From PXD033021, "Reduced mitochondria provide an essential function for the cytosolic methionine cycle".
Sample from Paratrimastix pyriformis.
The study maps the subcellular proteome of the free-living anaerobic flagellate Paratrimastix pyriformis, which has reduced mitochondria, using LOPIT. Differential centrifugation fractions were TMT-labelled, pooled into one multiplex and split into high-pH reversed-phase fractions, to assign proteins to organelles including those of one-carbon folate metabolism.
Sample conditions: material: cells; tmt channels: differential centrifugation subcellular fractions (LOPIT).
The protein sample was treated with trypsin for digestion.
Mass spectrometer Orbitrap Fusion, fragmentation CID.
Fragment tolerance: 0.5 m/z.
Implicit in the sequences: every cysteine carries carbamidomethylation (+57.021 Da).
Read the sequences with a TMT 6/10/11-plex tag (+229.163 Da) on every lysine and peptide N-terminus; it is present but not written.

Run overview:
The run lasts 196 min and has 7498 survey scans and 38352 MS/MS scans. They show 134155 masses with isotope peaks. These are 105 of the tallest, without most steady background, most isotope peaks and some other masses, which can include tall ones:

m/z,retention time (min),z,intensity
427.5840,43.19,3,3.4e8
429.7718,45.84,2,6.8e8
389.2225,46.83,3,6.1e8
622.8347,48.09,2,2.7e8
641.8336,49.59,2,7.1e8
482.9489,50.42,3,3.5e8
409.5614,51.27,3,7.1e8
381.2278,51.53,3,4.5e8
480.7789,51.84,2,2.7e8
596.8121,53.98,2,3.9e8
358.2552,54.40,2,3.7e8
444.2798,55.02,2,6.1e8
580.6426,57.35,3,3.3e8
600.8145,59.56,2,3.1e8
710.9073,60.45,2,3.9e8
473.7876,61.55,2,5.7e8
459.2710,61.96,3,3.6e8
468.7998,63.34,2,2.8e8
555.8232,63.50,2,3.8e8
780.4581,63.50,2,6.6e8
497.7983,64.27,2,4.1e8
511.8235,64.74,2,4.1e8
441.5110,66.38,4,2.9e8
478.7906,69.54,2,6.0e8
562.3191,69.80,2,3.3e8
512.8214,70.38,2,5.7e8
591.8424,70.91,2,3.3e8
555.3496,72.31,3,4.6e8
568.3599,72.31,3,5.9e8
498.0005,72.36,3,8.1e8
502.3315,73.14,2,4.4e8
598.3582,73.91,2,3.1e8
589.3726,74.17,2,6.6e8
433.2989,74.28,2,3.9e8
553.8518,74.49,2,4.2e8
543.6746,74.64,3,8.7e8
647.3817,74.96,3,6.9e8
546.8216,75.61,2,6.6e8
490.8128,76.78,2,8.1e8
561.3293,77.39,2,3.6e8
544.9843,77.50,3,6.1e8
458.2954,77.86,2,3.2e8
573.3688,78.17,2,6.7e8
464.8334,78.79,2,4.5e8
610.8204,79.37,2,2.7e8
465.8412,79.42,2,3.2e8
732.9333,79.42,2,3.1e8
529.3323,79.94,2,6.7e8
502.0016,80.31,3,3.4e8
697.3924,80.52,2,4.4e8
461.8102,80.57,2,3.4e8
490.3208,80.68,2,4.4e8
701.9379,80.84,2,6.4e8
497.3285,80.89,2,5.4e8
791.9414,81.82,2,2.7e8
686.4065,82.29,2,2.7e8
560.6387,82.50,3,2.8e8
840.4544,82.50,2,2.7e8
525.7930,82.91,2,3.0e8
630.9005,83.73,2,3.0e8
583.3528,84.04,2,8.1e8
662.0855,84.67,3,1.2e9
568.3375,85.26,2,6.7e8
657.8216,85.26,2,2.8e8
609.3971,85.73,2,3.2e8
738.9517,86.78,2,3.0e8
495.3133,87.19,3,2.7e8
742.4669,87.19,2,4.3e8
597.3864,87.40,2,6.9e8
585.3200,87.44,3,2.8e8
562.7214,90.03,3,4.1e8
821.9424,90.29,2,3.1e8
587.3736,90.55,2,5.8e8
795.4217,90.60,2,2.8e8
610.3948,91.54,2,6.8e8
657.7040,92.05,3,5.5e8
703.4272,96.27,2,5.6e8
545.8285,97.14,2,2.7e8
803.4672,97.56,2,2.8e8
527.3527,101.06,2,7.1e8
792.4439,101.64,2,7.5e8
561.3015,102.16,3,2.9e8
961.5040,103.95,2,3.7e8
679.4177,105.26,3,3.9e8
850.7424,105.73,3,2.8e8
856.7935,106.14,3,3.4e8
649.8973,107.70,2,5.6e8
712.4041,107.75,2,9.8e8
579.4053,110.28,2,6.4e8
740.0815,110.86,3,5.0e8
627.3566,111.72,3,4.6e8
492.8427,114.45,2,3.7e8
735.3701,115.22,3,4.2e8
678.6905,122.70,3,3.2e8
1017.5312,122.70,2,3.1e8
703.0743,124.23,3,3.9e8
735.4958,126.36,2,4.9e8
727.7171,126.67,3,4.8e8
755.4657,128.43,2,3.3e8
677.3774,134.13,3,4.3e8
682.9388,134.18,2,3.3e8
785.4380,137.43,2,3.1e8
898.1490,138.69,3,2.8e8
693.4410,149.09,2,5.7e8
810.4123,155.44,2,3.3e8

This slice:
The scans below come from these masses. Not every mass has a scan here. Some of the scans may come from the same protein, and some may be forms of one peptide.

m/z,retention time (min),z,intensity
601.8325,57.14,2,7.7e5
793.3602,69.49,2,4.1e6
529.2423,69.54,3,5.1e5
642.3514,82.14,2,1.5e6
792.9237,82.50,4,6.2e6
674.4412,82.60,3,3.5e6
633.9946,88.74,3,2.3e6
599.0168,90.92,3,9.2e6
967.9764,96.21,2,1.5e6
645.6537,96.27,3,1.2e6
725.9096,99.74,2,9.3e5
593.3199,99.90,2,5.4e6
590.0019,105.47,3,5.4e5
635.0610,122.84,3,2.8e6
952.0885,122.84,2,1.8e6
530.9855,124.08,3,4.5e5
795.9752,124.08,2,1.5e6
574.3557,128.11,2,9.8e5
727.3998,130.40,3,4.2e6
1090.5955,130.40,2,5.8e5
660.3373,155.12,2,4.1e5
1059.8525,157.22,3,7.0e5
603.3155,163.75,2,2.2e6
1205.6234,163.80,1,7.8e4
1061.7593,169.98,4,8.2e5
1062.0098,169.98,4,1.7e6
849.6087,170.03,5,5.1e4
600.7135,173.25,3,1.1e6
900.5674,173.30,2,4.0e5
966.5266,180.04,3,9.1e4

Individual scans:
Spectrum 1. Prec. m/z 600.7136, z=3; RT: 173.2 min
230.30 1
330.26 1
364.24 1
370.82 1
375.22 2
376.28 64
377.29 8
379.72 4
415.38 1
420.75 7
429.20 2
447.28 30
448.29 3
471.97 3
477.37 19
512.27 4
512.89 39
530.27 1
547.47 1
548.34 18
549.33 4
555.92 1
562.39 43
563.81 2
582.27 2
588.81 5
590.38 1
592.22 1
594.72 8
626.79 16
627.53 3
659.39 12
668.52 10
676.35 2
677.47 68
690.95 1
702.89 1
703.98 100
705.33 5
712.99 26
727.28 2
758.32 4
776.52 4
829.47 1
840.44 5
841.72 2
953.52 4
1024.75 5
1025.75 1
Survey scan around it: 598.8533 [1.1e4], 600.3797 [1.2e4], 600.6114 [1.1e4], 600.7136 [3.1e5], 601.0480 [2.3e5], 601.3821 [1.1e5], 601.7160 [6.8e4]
Sequence: ALEALLLAVETAK
Estimated confidence: 0.99
Source protein: Carbohydrate kinase family protein (PAPYR_4994, A0ABQ8UK58)
Annotated peaks: y1 +K 376.28, y2 +A 447.28, y3 +T 548.34, y5 +VE 776.52, b5 727.28, b6 +L 840.44, b6²⁺ 420.75, b7 +L 953.52, b7²⁺ 477.37, b8 +A 1024.75, b8²⁺ 512.89, b9²⁺ +V 562.39, b10²⁺ +E 626.79, b12²⁺ +TA 712.99, y4-H2O 659.39, y5-H2O 758.32, y7-H2O²⁺ 471.97, b11-H2O²⁺ 668.52, b12-H2O²⁺ 703.98, y4 or b11²⁺ 677.47, precursor-H2O³⁺ 594.72, y1+i 377.29, y2+i 448.29, y3+i 549.33, b8+i 1025.75

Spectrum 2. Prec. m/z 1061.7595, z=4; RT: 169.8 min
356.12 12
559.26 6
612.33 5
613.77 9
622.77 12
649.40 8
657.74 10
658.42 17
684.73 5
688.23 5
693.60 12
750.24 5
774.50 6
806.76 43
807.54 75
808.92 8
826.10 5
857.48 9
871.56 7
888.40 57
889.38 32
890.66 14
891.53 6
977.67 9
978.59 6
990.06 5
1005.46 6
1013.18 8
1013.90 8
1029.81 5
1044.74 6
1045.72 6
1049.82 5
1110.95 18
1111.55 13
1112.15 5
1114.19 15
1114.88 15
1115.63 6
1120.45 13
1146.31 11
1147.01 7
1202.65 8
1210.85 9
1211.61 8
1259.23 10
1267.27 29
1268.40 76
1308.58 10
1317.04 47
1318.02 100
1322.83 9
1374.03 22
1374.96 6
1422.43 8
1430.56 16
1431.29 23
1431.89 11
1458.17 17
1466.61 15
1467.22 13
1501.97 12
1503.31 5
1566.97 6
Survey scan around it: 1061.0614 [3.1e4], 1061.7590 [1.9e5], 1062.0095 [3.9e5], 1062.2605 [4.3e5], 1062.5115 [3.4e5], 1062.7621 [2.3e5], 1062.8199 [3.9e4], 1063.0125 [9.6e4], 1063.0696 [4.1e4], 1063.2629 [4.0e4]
Sequence: SLEQSNPEEAANLVNQAIEVYETEDRDVFSEDAFR
Estimated confidence: 0.90
Source protein: Inositol 5-phosphatase 1 (PAPYR_5966, A0ABQ8UG99)
Annotated peaks: y18²⁺ 1110.95, y19²⁺ +A 1146.31, y21²⁺ +NQ 1267.27, y22²⁺ +V 1317.04, y24²⁺ +NL 1430.56, b3 +SLE 559.26, b5 +QS 774.50, b6 +N 888.40, b10²⁺ 657.74, b17²⁺ 1013.18, y25³⁺ or b16²⁺ 977.67, b6+i 889.38

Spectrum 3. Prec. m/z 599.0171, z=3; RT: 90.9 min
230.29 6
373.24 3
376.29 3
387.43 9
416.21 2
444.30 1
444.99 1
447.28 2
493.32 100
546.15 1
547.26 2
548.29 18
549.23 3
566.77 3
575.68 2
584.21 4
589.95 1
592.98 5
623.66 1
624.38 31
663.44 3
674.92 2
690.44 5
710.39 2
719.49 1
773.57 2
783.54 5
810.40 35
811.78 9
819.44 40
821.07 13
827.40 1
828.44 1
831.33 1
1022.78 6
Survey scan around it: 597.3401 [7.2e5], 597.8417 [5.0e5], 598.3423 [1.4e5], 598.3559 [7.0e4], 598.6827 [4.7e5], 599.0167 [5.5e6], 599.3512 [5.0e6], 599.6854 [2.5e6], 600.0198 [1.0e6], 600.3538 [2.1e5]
Sequence: WKPDFDTAK
Estimated confidence: 0.99
Source protein: Inositol 5-phosphatase 1 (PAPYR_5966, A0ABQ8UG99)
Annotated peaks: y1 +K 376.29, y2 +A 447.28, y3 +T 548.29, y4 +D 663.44, y5 +F 810.40, y8²⁺ +KPD 690.44, b1 +W 416.21, b2²⁺ +K 387.43, b4²⁺ +PD 493.32, b5²⁺ +F 566.77, b6²⁺ +D 624.38, precursor-H2O³⁺ 592.98, y3+i 549.23

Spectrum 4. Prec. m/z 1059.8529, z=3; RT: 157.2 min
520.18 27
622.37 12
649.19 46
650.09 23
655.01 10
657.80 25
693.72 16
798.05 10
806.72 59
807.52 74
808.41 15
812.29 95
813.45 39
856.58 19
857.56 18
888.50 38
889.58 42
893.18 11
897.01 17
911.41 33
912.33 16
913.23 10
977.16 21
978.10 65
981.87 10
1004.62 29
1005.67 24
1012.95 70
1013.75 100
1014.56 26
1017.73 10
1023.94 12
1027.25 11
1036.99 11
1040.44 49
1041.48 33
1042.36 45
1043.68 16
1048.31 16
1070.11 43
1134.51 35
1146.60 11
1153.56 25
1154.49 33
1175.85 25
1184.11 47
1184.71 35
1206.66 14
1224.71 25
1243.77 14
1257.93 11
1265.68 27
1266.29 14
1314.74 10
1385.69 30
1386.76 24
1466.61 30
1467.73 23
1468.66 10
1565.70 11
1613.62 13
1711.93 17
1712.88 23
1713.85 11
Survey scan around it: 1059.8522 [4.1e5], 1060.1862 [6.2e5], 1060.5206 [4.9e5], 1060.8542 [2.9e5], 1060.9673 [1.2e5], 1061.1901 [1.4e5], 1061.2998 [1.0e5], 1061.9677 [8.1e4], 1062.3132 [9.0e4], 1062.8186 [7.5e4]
Against scan 2, the neutral mass is about 1066.47 Da lighter. Shared peaks include scan 2's b6, b10²⁺ and b17²⁺. Moved by the same mass, divided by the ion's charge: scan 2's y24²⁺ to 897.01 (y15²⁺ here).
Sequence: SLEQSNPEEAANLVNQAIEVYETEDR
Estimated confidence: 0.99
Source protein: Inositol 5-phosphatase 1 (PAPYR_5966, A0ABQ8UG99)
Annotated peaks: y4 520.18, y5 +E 649.19, y6 +Y 812.29, y7 +V 911.41, y8 +E 1040.44, y9 +I 1153.56, y12 +NQA 1466.61, y13 +V 1565.70, y15²⁺ +NL 897.01, b6 888.50, b10 1314.74, b10²⁺ 657.80, b11 +A 1385.69, b13²⁺ +NL 806.72, b14 +V 1711.93, b14²⁺ 856.58, b17²⁺ +NQA 1012.95, b19²⁺ +IE 1134.51, b13-H2O²⁺ 798.05, y5+i 650.09, y6+i 813.45, y7+i 912.33, y8+i 1041.48, b11+i 1386.76, y12+i 1467.73, b14+i 1712.88

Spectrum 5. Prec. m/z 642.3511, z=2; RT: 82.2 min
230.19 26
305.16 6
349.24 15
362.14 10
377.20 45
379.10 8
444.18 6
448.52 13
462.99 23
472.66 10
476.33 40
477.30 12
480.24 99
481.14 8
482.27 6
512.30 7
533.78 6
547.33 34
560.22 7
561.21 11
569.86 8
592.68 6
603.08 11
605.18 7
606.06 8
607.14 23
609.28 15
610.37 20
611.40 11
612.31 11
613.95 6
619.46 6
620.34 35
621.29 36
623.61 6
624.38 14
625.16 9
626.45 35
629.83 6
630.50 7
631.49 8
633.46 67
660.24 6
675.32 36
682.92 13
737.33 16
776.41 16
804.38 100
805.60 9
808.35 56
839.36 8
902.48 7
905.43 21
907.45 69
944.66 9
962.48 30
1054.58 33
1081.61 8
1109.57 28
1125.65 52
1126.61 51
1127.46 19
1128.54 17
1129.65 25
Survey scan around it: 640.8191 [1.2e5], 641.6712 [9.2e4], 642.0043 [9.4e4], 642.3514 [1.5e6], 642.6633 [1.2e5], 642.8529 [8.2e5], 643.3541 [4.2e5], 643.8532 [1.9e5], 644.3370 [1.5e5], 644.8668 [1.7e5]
Sequence: FVAQETGFR
Estimated confidence: 0.99
Source protein: Mercury methyltransferase HgcAB (PAPYR_7512, A0ABQ8UI74)
Annotated peaks: y3 +GFR 379.10, y4 +T 480.24, y5 +E 609.28, y6 +Q 737.33, y7 +A 808.35, y8 +V 907.45, b1 +F 377.20, b2 +V 476.33, b3 +A 547.33, b4 +Q 675.32, b5 +E 804.38, b6 +T 905.43, b7 +G 962.48, b8 +F 1109.57, y3-NH3 362.14, a1 349.24, a5 776.41, precursor-H2O²⁺ 633.46, b2+i 477.30, y4+i 481.14

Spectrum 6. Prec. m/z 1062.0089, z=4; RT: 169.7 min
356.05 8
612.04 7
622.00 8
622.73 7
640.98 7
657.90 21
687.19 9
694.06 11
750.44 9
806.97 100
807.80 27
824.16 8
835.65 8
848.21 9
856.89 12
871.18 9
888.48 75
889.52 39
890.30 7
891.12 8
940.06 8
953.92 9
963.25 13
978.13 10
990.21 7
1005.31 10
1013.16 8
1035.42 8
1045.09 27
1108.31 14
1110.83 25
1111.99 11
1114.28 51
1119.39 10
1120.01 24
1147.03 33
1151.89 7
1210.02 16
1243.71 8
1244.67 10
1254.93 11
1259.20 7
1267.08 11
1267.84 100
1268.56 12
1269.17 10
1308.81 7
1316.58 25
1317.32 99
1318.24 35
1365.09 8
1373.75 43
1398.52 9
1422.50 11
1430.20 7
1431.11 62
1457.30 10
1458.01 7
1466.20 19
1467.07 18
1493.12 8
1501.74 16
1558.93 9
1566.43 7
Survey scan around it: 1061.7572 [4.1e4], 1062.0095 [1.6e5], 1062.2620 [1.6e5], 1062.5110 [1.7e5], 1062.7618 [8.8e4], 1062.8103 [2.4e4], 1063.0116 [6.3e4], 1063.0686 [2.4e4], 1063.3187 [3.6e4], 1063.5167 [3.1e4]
Sequence: SLEQSNPEEAANLVNQAIEVYETEDRDVFSEDAFR picked at isotope +1
Estimated confidence: 0.65
Alternatives: SLEQSNPEEAANLVN[Deamidated]QAIEVYETEDRDVFSEDAFR 0.15; SLEQSNPEEAAN[Deamidated]LVNQAIEVYETEDRDVFSEDAFR 0.05
Source protein: Inositol 5-phosphatase 1 (PAPYR_5966, A0ABQ8UG99)
Annotated peaks (top candidate): y7 871.18, y15²⁺ 940.06, y18²⁺ +IEV 1110.83, y20²⁺ +QA 1210.02, y21²⁺ +N 1267.08, y22²⁺ +V 1316.58, y24²⁺ +NL 1430.20, y24³⁺ 953.92, b4 687.19, b6 +SN 888.48, b9 +PEE 1243.71, b17²⁺ 1013.16, y17-H2O²⁺ 1045.09, b13²⁺ or y20³⁺ 806.97, b6+i 889.52

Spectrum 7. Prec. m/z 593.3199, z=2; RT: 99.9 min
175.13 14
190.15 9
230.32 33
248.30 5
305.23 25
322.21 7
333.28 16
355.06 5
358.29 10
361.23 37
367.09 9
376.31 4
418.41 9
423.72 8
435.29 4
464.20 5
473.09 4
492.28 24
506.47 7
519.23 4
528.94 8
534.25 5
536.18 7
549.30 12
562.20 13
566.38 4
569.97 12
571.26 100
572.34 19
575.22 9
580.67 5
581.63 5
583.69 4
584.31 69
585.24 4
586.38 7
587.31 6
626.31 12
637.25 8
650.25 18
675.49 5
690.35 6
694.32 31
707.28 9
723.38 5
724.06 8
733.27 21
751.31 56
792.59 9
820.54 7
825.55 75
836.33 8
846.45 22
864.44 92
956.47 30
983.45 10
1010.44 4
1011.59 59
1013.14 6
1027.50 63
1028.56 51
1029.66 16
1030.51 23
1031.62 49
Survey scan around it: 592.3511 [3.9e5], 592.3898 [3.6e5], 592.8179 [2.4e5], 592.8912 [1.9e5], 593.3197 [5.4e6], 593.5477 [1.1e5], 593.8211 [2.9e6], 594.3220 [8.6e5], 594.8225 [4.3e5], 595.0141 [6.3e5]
Sequence: MMGTTLFR
Estimated confidence: 0.99
Source protein: Inositol 5-phosphatase 1 (PAPYR_5966, A0ABQ8UG99)
Annotated peaks: y1 +R 175.13, y2 +F 322.21, y3 +L 435.29, y4 +T 536.18, y5 +T 637.25, y6 +G 694.32, y7 +M 825.55, b1 +M 361.23, b2 +M 492.28, b3 +G 549.30, b4 +T 650.25, b5 +T 751.31, b6 +L 864.44, b7 +F 1011.59, y2-NH3 305.23, y4-NH3 519.23, b5-H2O 733.27, b6-H2O 846.45, a1 333.28, a2 464.20, a5 723.38, precursor-H2O²⁺ 584.31

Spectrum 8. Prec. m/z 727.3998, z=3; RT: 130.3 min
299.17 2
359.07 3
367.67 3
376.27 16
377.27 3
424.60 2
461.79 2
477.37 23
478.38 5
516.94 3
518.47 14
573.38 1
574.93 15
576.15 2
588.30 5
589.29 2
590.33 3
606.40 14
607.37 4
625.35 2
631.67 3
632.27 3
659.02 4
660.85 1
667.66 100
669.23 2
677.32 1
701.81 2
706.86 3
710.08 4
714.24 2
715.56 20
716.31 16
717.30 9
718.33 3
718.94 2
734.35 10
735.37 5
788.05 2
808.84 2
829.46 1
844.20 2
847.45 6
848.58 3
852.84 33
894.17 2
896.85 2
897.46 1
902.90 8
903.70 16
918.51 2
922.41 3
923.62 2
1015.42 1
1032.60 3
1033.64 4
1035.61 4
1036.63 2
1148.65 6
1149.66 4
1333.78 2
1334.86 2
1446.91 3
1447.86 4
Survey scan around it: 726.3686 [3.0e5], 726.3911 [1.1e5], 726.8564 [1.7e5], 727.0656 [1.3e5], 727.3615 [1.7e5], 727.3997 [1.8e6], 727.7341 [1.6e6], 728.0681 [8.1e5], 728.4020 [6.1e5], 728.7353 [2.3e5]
Sequence: GTMASMNLINAIQETK
Estimated confidence: 0.99
Source protein: Mercury methyltransferase HgcAB (PAPYR_7512, A0ABQ8UI74)
Annotated peaks: y1 +K 376.27, y2 +T 477.37, y3 +E 606.40, y4 +Q 734.35, y4²⁺ 367.67, y5 +I 847.45, y7 +NA 1032.60, y7²⁺ 516.94, b4 590.33, b7 +SMN 922.41, b8 +L 1035.61, b8²⁺ 518.47, b9 +I 1148.65, b9²⁺ 574.93, b11 +NA 1333.78, b11²⁺ 667.66, b12 +I 1446.91, b13²⁺ +Q 788.05, b14²⁺ +E 852.84, b15²⁺ +T 902.90, y3-H2O 588.30, y4-H2O 716.31, y1+i 377.27, y2+i 478.38, y3-H2O+i 589.29, y3+i 607.37, y4-H2O+i 717.30, y4+i 735.37, y5+i 848.58, b8+i 1036.63, b9+i 1149.66, b11+i 1334.86

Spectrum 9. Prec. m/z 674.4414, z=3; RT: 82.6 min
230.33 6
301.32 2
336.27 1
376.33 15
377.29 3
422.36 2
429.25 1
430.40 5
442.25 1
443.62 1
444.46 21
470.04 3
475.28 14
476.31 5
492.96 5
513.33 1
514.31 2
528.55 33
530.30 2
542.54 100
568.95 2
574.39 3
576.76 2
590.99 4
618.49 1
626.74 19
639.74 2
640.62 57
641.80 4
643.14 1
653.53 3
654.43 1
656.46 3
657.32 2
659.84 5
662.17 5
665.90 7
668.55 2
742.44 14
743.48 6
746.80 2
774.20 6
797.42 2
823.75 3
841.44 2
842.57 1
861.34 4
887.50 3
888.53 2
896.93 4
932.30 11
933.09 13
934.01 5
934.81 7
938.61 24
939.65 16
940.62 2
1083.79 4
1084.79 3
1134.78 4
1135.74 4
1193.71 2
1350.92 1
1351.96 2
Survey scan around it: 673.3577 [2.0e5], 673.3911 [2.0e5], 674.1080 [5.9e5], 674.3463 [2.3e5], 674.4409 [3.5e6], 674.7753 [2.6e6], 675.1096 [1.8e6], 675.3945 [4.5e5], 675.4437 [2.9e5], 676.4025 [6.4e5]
Sequence: AQTKPVPVAPVVK
Estimated confidence: 0.99
Source protein: Transmembrane protein 62 (PAPYR_12401, A0ABQ8U1Y3)
Annotated peaks: y1 +K 376.33, y2 +V 475.28, y3 +V 574.39, y5 +AP 742.44, y7 +PV 938.61, y7²⁺ 470.04, y9 +PV 1134.78, y10²⁺ +K 746.80, y12²⁺ +QT 861.34, b4 887.50, b4²⁺ 444.46, b5²⁺ +P 492.96, b6 +V 1083.79, b6²⁺ 542.54, b7²⁺ +P 590.99, b8²⁺ +V 640.62, b11²⁺ +APV 774.20, b12²⁺ +V 823.75, y4-H2O 653.53, y1+i 377.29, y2+i 476.31, y4-H2O+i 654.43, y5+i 743.48, b4+i 888.53, y7+i 939.65, b6+i 1084.79

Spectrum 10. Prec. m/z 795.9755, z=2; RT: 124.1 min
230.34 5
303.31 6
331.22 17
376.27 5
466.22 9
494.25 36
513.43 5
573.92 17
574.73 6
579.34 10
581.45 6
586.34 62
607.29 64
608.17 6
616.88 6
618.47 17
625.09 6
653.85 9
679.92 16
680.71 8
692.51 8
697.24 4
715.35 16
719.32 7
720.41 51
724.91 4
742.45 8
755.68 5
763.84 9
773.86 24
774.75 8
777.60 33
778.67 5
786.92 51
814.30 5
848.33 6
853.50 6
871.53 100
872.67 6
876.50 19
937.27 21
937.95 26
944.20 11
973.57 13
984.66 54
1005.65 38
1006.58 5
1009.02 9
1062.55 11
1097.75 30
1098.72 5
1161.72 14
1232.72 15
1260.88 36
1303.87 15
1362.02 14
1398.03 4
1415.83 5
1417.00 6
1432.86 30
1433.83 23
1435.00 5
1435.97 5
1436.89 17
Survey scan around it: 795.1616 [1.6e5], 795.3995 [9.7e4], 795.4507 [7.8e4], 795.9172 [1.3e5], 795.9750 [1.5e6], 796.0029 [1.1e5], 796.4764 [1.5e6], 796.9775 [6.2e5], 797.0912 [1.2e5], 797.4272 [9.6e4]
Sequence: TYLIGVEGVAALR
Estimated confidence: 0.99
Source protein: ABC transporter H family member 2 (PAPYR_7262, A0ABQ8UHH4)
Annotated peaks: y6 586.34, y7 +E 715.35, y8 +V 814.30, y9 +G 871.53, y10 +I 984.66, y11 +L 1097.75, y12 +Y 1260.88, b1 +T 331.22, b2 +Y 494.25, b3 +L 607.29, b4 +I 720.41, b5 +G 777.60, b6 +V 876.50, b7 +E 1005.65, b8 +G 1062.55, b9 +V 1161.72, b10 +A 1232.72, b11 +A 1303.87, b12 +L 1417.00, y9-H2O 853.50, a1 303.31, a2 466.22, a3 579.34, a4 692.51, precursor-H2O²⁺ 786.92, b3+i 608.17, b5+i 778.67, y9+i 872.67, b7+i 1006.58, y11+i 1098.72

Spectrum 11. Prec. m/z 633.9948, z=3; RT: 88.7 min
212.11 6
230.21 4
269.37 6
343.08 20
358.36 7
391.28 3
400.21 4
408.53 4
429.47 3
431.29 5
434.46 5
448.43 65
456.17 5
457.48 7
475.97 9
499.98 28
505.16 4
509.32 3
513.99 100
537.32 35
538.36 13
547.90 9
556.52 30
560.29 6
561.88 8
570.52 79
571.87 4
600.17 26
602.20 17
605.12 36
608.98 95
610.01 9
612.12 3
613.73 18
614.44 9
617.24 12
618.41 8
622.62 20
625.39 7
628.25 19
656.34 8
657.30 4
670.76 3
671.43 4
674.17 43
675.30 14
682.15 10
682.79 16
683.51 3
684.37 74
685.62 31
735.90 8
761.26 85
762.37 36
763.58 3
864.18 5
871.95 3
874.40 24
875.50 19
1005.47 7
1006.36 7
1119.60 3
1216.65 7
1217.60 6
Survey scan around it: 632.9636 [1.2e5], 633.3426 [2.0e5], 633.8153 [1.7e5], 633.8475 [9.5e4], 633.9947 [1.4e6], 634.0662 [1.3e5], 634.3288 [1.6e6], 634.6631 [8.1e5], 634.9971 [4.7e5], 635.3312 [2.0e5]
Sequence: LGHFPNMLSGGEQQR
Estimated confidence: 0.99
Source protein: ABC transporter H family member 2 (PAPYR_7262, A0ABQ8UHH4)
Annotated peaks: y3 +QQR 431.29, y5 +GE 617.24, y6 +G 674.17, y7 +S 761.26, y8 +L 874.40, y9 +M 1005.47, y10 +N 1119.60, y11 +P 1216.65, y11²⁺ 608.98, y12²⁺ +F 682.79, b2 +LG 400.21, b3 +H 537.32, b4 +F 684.37, b5²⁺ +P 391.28, b6²⁺ +N 448.43, b7²⁺ +M 513.99, b8²⁺ +L 570.52, b9²⁺ +S 613.73, b11²⁺ +GG 670.76, y5-NH3 600.17, a3 509.32, b1 or b4²⁺ 343.08, a4 or y6-H2O 656.34, precursor-H2O³⁺ 628.25, b3+i 538.36, y6+i 675.30, y7+i 762.37, y11+i 1217.60

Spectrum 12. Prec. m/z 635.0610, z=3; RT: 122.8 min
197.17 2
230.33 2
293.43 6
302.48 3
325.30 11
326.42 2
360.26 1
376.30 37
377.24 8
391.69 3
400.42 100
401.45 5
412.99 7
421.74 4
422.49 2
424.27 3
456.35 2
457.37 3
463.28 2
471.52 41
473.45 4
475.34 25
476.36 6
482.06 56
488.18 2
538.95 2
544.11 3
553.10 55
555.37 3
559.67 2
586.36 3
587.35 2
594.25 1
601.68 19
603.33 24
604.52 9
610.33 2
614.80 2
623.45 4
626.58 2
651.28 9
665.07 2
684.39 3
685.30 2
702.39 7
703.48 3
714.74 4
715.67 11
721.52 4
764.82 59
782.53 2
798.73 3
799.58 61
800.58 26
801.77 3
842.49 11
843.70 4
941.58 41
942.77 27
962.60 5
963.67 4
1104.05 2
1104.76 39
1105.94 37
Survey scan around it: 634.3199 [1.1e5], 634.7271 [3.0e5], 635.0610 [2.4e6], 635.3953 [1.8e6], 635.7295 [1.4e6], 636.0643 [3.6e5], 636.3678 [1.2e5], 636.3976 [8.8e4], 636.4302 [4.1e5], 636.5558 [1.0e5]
Sequence: IIVETGVYPVQVK
Estimated confidence: 0.99
Source protein: Carbohydrate kinase family protein (PAPYR_4994, A0ABQ8UK58)
Annotated peaks: y1 +K 376.30, y2 +V 475.34, y3 +Q 603.33, y4 +V 702.39, y5 +P 799.58, y5²⁺ 400.42, y6 +Y 962.60, y6²⁺ 482.06, y9²⁺ +TGV 610.33, b2 +II 456.35, b3 +V 555.37, b6 +ETG 842.49, b6²⁺ 421.74, b7 +V 941.58, b7²⁺ 471.52, b8 +Y 1104.76, b8²⁺ 553.10, b10²⁺ +PV 651.28, b12²⁺ +QV 764.82, y2-H2O 457.37, y3-NH3 586.36, y5-NH3 782.53, b9²⁺ or y9-H2O²⁺ 601.68, y1+i 377.24, y2+i 476.36, y3+i 604.52, y4+i 703.48, y5+i 800.58, b7+i 942.77

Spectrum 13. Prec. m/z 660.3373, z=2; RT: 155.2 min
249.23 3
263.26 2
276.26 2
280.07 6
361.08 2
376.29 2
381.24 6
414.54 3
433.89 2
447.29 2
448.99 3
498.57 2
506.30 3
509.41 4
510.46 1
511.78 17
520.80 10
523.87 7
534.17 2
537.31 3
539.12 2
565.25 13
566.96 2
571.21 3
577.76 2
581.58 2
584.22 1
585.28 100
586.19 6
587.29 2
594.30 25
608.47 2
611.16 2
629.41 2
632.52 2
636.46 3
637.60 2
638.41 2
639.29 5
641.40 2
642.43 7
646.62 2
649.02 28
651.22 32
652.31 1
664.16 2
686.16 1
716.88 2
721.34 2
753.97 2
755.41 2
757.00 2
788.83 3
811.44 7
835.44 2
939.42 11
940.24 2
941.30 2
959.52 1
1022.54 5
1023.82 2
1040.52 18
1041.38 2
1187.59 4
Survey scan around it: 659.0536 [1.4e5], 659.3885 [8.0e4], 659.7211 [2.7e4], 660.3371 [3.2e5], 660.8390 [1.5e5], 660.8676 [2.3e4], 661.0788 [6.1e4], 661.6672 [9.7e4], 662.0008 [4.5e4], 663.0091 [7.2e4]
Sequence: MGFVFQTFN
Estimated confidence: 0.99
Source protein: ABC transporter H family member 2 (PAPYR_7262, A0ABQ8UHH4)
Annotated peaks: y2 +FN 280.07, y3 +T 381.24, y6 +VFQ 755.41, b1 +M 361.08, b3 +GF 565.25, b5 +VF 811.44, b6 +Q 939.42, b7 +T 1040.52, b8 +F 1187.59, y5-NH3 639.29, b7-H2O 1022.54, a3 537.31, precursor-H2O²⁺ 651.22, b6+i 940.24, b7+i 1041.38

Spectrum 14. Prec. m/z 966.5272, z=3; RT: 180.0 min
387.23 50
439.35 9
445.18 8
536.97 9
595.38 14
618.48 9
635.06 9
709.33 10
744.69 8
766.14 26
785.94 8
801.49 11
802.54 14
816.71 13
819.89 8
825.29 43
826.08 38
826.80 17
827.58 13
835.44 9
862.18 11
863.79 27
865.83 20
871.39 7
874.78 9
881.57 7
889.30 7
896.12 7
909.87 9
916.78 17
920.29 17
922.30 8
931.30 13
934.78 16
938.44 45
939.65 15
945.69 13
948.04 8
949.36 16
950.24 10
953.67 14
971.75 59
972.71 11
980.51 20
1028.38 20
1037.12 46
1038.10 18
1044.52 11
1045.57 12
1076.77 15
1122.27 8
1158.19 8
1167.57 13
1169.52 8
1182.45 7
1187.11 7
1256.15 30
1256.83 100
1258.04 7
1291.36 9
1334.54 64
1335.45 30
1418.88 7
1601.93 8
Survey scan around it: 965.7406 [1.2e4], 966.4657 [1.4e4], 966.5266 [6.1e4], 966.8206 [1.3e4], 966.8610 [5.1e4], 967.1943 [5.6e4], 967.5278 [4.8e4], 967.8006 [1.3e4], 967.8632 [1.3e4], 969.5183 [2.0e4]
Sequence: unidentified

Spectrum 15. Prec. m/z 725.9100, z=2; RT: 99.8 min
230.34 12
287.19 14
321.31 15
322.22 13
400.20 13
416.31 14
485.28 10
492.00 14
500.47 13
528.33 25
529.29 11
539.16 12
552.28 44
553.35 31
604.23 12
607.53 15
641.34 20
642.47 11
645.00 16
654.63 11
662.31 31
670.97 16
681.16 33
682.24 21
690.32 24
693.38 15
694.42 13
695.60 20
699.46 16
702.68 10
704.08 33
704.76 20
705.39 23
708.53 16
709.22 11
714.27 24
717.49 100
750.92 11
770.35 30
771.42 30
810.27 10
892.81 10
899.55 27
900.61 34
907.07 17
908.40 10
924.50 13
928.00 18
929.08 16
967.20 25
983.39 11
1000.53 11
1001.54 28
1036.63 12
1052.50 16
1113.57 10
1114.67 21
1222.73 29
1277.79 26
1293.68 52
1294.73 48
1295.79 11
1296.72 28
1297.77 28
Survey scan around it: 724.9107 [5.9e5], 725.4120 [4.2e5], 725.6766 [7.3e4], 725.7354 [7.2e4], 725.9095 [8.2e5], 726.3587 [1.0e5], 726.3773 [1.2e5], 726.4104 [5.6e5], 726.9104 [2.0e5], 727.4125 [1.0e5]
Sequence: GLQIEETLYR
Estimated confidence: 0.99
Source protein: Piezo non-specific cation channel (PAPYR_6399, A0ABQ8UKK0)
Annotated peaks: y4 552.28, y5 +E 681.16, y6 +E 810.27, b1 +G 287.19, b2 +L 400.20, b3 +Q 528.33, b4 +I 641.34, b5 +E 770.35, b6 +E 899.55, b7 +T 1000.53, b8 +L 1113.57, b7-NH3 983.39, a3 500.47, b3+i 529.29

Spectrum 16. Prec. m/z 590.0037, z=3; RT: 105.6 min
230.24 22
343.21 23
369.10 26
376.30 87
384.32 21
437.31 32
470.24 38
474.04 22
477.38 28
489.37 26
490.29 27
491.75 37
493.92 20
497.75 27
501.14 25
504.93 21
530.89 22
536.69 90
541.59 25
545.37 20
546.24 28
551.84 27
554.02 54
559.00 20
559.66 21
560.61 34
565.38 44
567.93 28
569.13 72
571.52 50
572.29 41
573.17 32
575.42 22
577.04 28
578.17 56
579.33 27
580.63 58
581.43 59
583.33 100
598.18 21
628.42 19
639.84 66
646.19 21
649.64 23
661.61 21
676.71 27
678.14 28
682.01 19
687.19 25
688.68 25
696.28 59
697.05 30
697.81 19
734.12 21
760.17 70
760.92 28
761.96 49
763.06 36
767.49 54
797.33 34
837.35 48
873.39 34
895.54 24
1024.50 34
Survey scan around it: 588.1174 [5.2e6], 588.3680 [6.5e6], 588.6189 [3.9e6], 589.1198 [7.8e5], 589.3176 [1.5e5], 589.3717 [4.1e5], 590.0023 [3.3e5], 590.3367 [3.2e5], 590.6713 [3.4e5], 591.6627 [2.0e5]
Sequence: ESLSNLQALITHGR
Estimated confidence: 0.99
Source protein: Serine esterase (PAPYR_11752, A0ABQ8U343)
Annotated peaks: y3 +HGR 369.10, y4 +T 470.24, y5 +I 583.33, y6 +L 696.28, y7 +A 767.49, y7²⁺ 384.32, y8 +Q 895.54, y9²⁺ +L 504.93, b4 646.19, b6 +NL 873.39, b7²⁺ +Q 501.14, b8²⁺ +A 536.69, b13²⁺ 797.33, b5 or b12-H2O²⁺ 760.17

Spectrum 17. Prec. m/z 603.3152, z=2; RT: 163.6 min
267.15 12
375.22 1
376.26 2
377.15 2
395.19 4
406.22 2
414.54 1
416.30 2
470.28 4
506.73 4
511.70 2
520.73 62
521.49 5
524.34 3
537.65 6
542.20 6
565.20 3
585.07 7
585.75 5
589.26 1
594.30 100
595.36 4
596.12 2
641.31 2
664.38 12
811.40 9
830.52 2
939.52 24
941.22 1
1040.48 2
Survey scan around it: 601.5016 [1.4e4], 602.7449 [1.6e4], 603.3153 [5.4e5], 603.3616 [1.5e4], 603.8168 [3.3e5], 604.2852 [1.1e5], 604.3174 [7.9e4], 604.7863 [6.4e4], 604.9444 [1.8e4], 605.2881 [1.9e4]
Compared with scan 13, this peptide measures about 114.04 Da lighter. Shared peaks include scan 13's b3, b5, b6 and b7. Moved by the same mass: that scan's y3 to 267.15 (y2 here).
Sequence: MGFVFQTF
Estimated confidence: 0.99
Source protein: ABC transporter H family member 2 (PAPYR_7262, A0ABQ8UHH4)
Annotated peaks: y2 +TF 267.15, y3 +Q 395.19, y4 +F 542.20, b3 +MGF 565.20, b4 +V 664.38, b5 +F 811.40, b6 +Q 939.52, b7 +T 1040.48, y4-H2O 524.34, precursor-H2O²⁺ 594.30

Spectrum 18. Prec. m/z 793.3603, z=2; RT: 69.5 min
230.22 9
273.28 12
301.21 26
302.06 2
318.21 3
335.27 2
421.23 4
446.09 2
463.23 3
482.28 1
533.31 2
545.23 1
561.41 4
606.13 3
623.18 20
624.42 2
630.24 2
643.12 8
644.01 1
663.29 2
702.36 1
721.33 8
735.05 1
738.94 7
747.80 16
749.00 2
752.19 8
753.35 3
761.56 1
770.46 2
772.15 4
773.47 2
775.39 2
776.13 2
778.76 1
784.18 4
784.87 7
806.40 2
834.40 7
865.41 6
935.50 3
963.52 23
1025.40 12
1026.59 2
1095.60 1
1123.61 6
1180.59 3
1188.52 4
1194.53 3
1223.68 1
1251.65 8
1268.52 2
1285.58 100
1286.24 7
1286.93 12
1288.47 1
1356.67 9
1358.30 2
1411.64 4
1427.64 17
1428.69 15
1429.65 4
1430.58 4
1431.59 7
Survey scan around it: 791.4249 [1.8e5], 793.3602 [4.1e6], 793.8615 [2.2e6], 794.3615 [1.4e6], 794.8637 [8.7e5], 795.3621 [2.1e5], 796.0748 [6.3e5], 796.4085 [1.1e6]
Sequence: APYCIECGACR
Estimated confidence: 0.99
Source protein: Mercury methyltransferase HgcAB (PAPYR_7512, A0ABQ8UI74)
Annotated peaks: y2 +CR 335.27, y4 +GA 463.23, y5 +C 623.18, y6 +E 752.19, y7 +I 865.41, y8 +C 1025.40, y9 +Y 1188.52, y10 +P 1285.58, b1 +A 301.21, b3 +PY 561.41, b4 +C 721.33, b5 +I 834.40, b6 +E 963.52, b7 +C 1123.61, b8 +G 1180.59, b9 +A 1251.65, b10 +C 1411.64, y2-NH3 318.21, y4-NH3 446.09, y5-NH3 606.13, y10-NH3 1268.52, a1 273.28, a3 533.31, a6 935.50, y6+i 753.35, y8+i 1026.59

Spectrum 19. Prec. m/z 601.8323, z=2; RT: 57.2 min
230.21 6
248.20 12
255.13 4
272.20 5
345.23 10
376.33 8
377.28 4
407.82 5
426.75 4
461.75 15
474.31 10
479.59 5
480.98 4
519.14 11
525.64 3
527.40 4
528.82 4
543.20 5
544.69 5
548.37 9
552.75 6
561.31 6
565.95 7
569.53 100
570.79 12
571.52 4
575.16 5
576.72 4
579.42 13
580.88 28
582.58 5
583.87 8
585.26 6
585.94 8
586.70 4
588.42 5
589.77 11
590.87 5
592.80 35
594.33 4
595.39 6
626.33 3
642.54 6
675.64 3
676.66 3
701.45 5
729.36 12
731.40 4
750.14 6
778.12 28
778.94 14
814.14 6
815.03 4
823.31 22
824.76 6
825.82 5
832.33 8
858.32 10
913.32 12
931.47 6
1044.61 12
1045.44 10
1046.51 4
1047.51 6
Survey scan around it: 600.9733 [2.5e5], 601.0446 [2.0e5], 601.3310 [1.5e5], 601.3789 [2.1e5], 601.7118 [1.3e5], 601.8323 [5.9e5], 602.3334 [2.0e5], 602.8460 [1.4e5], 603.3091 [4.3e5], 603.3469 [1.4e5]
Sequence: DESVATVPR
Estimated confidence: 0.99
Source protein: ABC transporter H family member 2 (PAPYR_7262, A0ABQ8UHH4)
Annotated peaks: y7 729.36, y8 +E 858.32, b1 +D 345.23, b2 +E 474.31, b3 +S 561.31, b5 +VA 731.40, b6 +T 832.33, b7 +V 931.47, y2-NH3 255.13, b7-H2O 913.32, precursor-H2O²⁺ 592.80

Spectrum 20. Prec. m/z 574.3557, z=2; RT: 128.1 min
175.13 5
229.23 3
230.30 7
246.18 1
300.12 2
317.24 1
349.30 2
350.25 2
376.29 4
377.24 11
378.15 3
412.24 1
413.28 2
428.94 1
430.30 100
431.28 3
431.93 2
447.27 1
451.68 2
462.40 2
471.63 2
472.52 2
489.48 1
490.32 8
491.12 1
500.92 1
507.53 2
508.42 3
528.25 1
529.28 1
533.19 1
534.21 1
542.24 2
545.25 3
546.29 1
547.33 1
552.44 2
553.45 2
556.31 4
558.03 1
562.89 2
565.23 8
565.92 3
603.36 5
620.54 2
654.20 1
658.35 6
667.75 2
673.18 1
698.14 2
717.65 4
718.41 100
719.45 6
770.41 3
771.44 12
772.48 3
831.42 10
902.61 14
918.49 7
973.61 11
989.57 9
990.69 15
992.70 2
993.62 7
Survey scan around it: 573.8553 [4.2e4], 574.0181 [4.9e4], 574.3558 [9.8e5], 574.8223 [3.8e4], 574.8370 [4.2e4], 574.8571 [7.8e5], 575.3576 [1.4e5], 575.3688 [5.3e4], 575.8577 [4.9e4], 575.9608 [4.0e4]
Sequence: FLLDLAAR
Estimated confidence: 0.99
Source protein: Transmembrane protein 62 (PAPYR_12401, A0ABQ8U1Y3)
Annotated peaks: y1 +R 175.13, y4 +LAA 430.30, y5 +D 545.25, y6 +L 658.35, y7 +L 771.44, b1 +F 377.24, b2 +L 490.32, b3 +L 603.36, b4 +D 718.41, b5 +L 831.42, b6 +A 902.61, b7 +A 973.61, y2-NH3 229.23, a1 349.30, precursor-H2O²⁺ 565.23, b1+i 378.15, y4+i 431.28, y5+i 546.29, b4+i 719.45, y7+i 772.48

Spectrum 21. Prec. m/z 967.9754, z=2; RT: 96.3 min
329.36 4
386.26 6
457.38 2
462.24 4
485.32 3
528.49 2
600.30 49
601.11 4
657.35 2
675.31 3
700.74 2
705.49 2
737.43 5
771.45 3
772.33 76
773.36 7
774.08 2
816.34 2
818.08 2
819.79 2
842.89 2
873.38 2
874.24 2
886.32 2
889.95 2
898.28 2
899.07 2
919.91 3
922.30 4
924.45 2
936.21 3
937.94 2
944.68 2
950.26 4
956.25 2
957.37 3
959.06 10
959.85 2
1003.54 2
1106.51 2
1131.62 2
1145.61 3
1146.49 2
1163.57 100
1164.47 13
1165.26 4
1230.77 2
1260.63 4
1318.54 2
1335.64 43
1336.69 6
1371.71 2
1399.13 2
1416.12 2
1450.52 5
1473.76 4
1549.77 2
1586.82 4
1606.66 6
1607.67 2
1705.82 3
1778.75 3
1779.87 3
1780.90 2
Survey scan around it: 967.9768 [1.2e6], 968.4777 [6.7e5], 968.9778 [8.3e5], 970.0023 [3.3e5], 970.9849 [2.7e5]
Sequence: VGVDGN[Deamidated]GGACLNELSSR
Estimated confidence: 0.99
Source protein: Carbohydrate kinase family protein (PAPYR_4994, A0ABQ8UK58)
Annotated peaks: y4 462.24, y10 1106.51, y11 +G 1163.57, y13 +GN[Deamidated] 1335.64, y14 +D 1450.52, y15 +V 1549.77, y16 +G 1606.66, b1 +V 329.36, b2 +G 386.26, b3 +V 485.32, b4 +D 600.30, b6 +GN[Deamidated] 772.33, b9 +GGA 957.37, b11 +CL 1230.77, b13 +NE 1473.76, b14 +L 1586.82, y11-H2O 1145.61, y12-H2O 1260.63, precursor-H2O²⁺ 959.06, b4+i 601.11, b6+i 773.36, y11+i 1164.47, y13+i 1336.69, y16+i 1607.67

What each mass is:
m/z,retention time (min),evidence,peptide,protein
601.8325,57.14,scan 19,DESVATVPR,ABC transporter H family member 2 (A0ABQ8UHH4)
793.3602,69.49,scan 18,APYCIECGACR,Mercury methyltransferase HgcAB (A0ABQ8UI74)
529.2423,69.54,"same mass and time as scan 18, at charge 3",APYCIECGACR,Mercury methyltransferase HgcAB (A0ABQ8UI74)
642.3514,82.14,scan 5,FVAQETGFR,Mercury methyltransferase HgcAB (A0ABQ8UI74)
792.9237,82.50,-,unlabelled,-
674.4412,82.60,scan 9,AQTKPVPVAPVVK,Transmembrane protein 62 (A0ABQ8U1Y3)
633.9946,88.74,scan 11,LGHFPNMLSGGEQQR,ABC transporter H family member 2 (A0ABQ8UHH4)
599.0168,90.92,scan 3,WKPDFDTAK,Inositol 5-phosphatase 1 (A0ABQ8UG99)
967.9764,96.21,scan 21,VGVDGN[Deamidated]GGACLNELSSR,Carbohydrate kinase family protein (A0ABQ8UK58)
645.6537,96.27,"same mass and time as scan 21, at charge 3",VGVDGN[Deamidated]GGACLNELSSR,Carbohydrate kinase family protein (A0ABQ8UK58)
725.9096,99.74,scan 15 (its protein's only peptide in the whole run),GLQIEETLYR,Piezo non-specific cation channel (A0ABQ8UKK0) (rests on one peptide)
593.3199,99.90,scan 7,MMGTTLFR,Inositol 5-phosphatase 1 (A0ABQ8UG99)
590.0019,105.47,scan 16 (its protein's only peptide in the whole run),ESLSNLQALITHGR,Serine esterase (A0ABQ8U343) (rests on one peptide)
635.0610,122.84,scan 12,IIVETGVYPVQVK,Carbohydrate kinase family protein (A0ABQ8UK58)
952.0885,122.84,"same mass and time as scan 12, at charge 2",IIVETGVYPVQVK,Carbohydrate kinase family protein (A0ABQ8UK58)
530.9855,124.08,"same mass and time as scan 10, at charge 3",TYLIGVEGVAALR,ABC transporter H family member 2 (A0ABQ8UHH4)
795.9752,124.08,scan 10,TYLIGVEGVAALR,ABC transporter H family member 2 (A0ABQ8UHH4)
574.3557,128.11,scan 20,FLLDLAAR,Transmembrane protein 62 (A0ABQ8U1Y3)
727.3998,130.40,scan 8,GTMASMNLINAIQETK,Mercury methyltransferase HgcAB (A0ABQ8UI74)
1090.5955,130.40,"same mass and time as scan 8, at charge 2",GTMASMNLINAIQETK,Mercury methyltransferase HgcAB (A0ABQ8UI74)
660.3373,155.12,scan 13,MGFVFQTFN,ABC transporter H family member 2 (A0ABQ8UHH4)
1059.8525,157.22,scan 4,SLEQSNPEEAANLVNQAIEVYETEDR,Inositol 5-phosphatase 1 (A0ABQ8UG99)
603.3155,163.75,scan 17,MGFVFQTF,ABC transporter H family member 2 (A0ABQ8UHH4)
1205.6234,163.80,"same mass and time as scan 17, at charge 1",MGFVFQTF,ABC transporter H family member 2 (A0ABQ8UHH4)
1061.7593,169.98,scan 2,SLEQSNPEEAANLVNQAIEVYETEDRDVFSEDAFR,Inositol 5-phosphatase 1 (A0ABQ8UG99)
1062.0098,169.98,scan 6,SLEQSNPEEAANLVNQAIEVYETEDRDVFSEDAFR picked at isotope +1 (modification uncertain),Inositol 5-phosphatase 1 (A0ABQ8UG99)
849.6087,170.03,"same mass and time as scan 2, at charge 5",SLEQSNPEEAANLVNQAIEVYETEDRDVFSEDAFR,Inositol 5-phosphatase 1 (A0ABQ8UG99)
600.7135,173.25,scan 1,ALEALLLAVETAK,Carbohydrate kinase family protein (A0ABQ8UK58)
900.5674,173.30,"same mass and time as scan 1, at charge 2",ALEALLLAVETAK,Carbohydrate kinase family protein (A0ABQ8UK58)
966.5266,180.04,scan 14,unlabelled,-

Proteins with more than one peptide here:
- Scans 1, 12 and 21: 3 peptides of Carbohydrate kinase family protein (PAPYR_4994, A0ABQ8UK58). These scans cover residues 82-98, 165-177 and 256-268 of its 351 residues.
- Scans 2, 3, 4, 6 and 7: 4 peptides of Inositol 5-phosphatase 1 (PAPYR_5966, A0ABQ8UG99). These scans cover residues 164-180 and 273-307 of its 803 residues.
- Scans 5, 8 and 18: 3 peptides of Mercury methyltransferase HgcAB (PAPYR_7512, A0ABQ8UI74). These scans cover residues 105-120, 144-152 and 387-397 of its 432 residues.
- Scans 9 and 20: 2 peptides of Transmembrane protein 62 (PAPYR_12401, A0ABQ8U1Y3). These scans cover residues 325-332 and 811-823 of its 825 residues.
- Scans 10, 11, 13, 17 and 19: 5 peptides of ABC transporter H family member 2 (PAPYR_7262, A0ABQ8UHH4). These scans cover residues 54-66, 130-138, 180-194 and 524-532 of its 880 residues.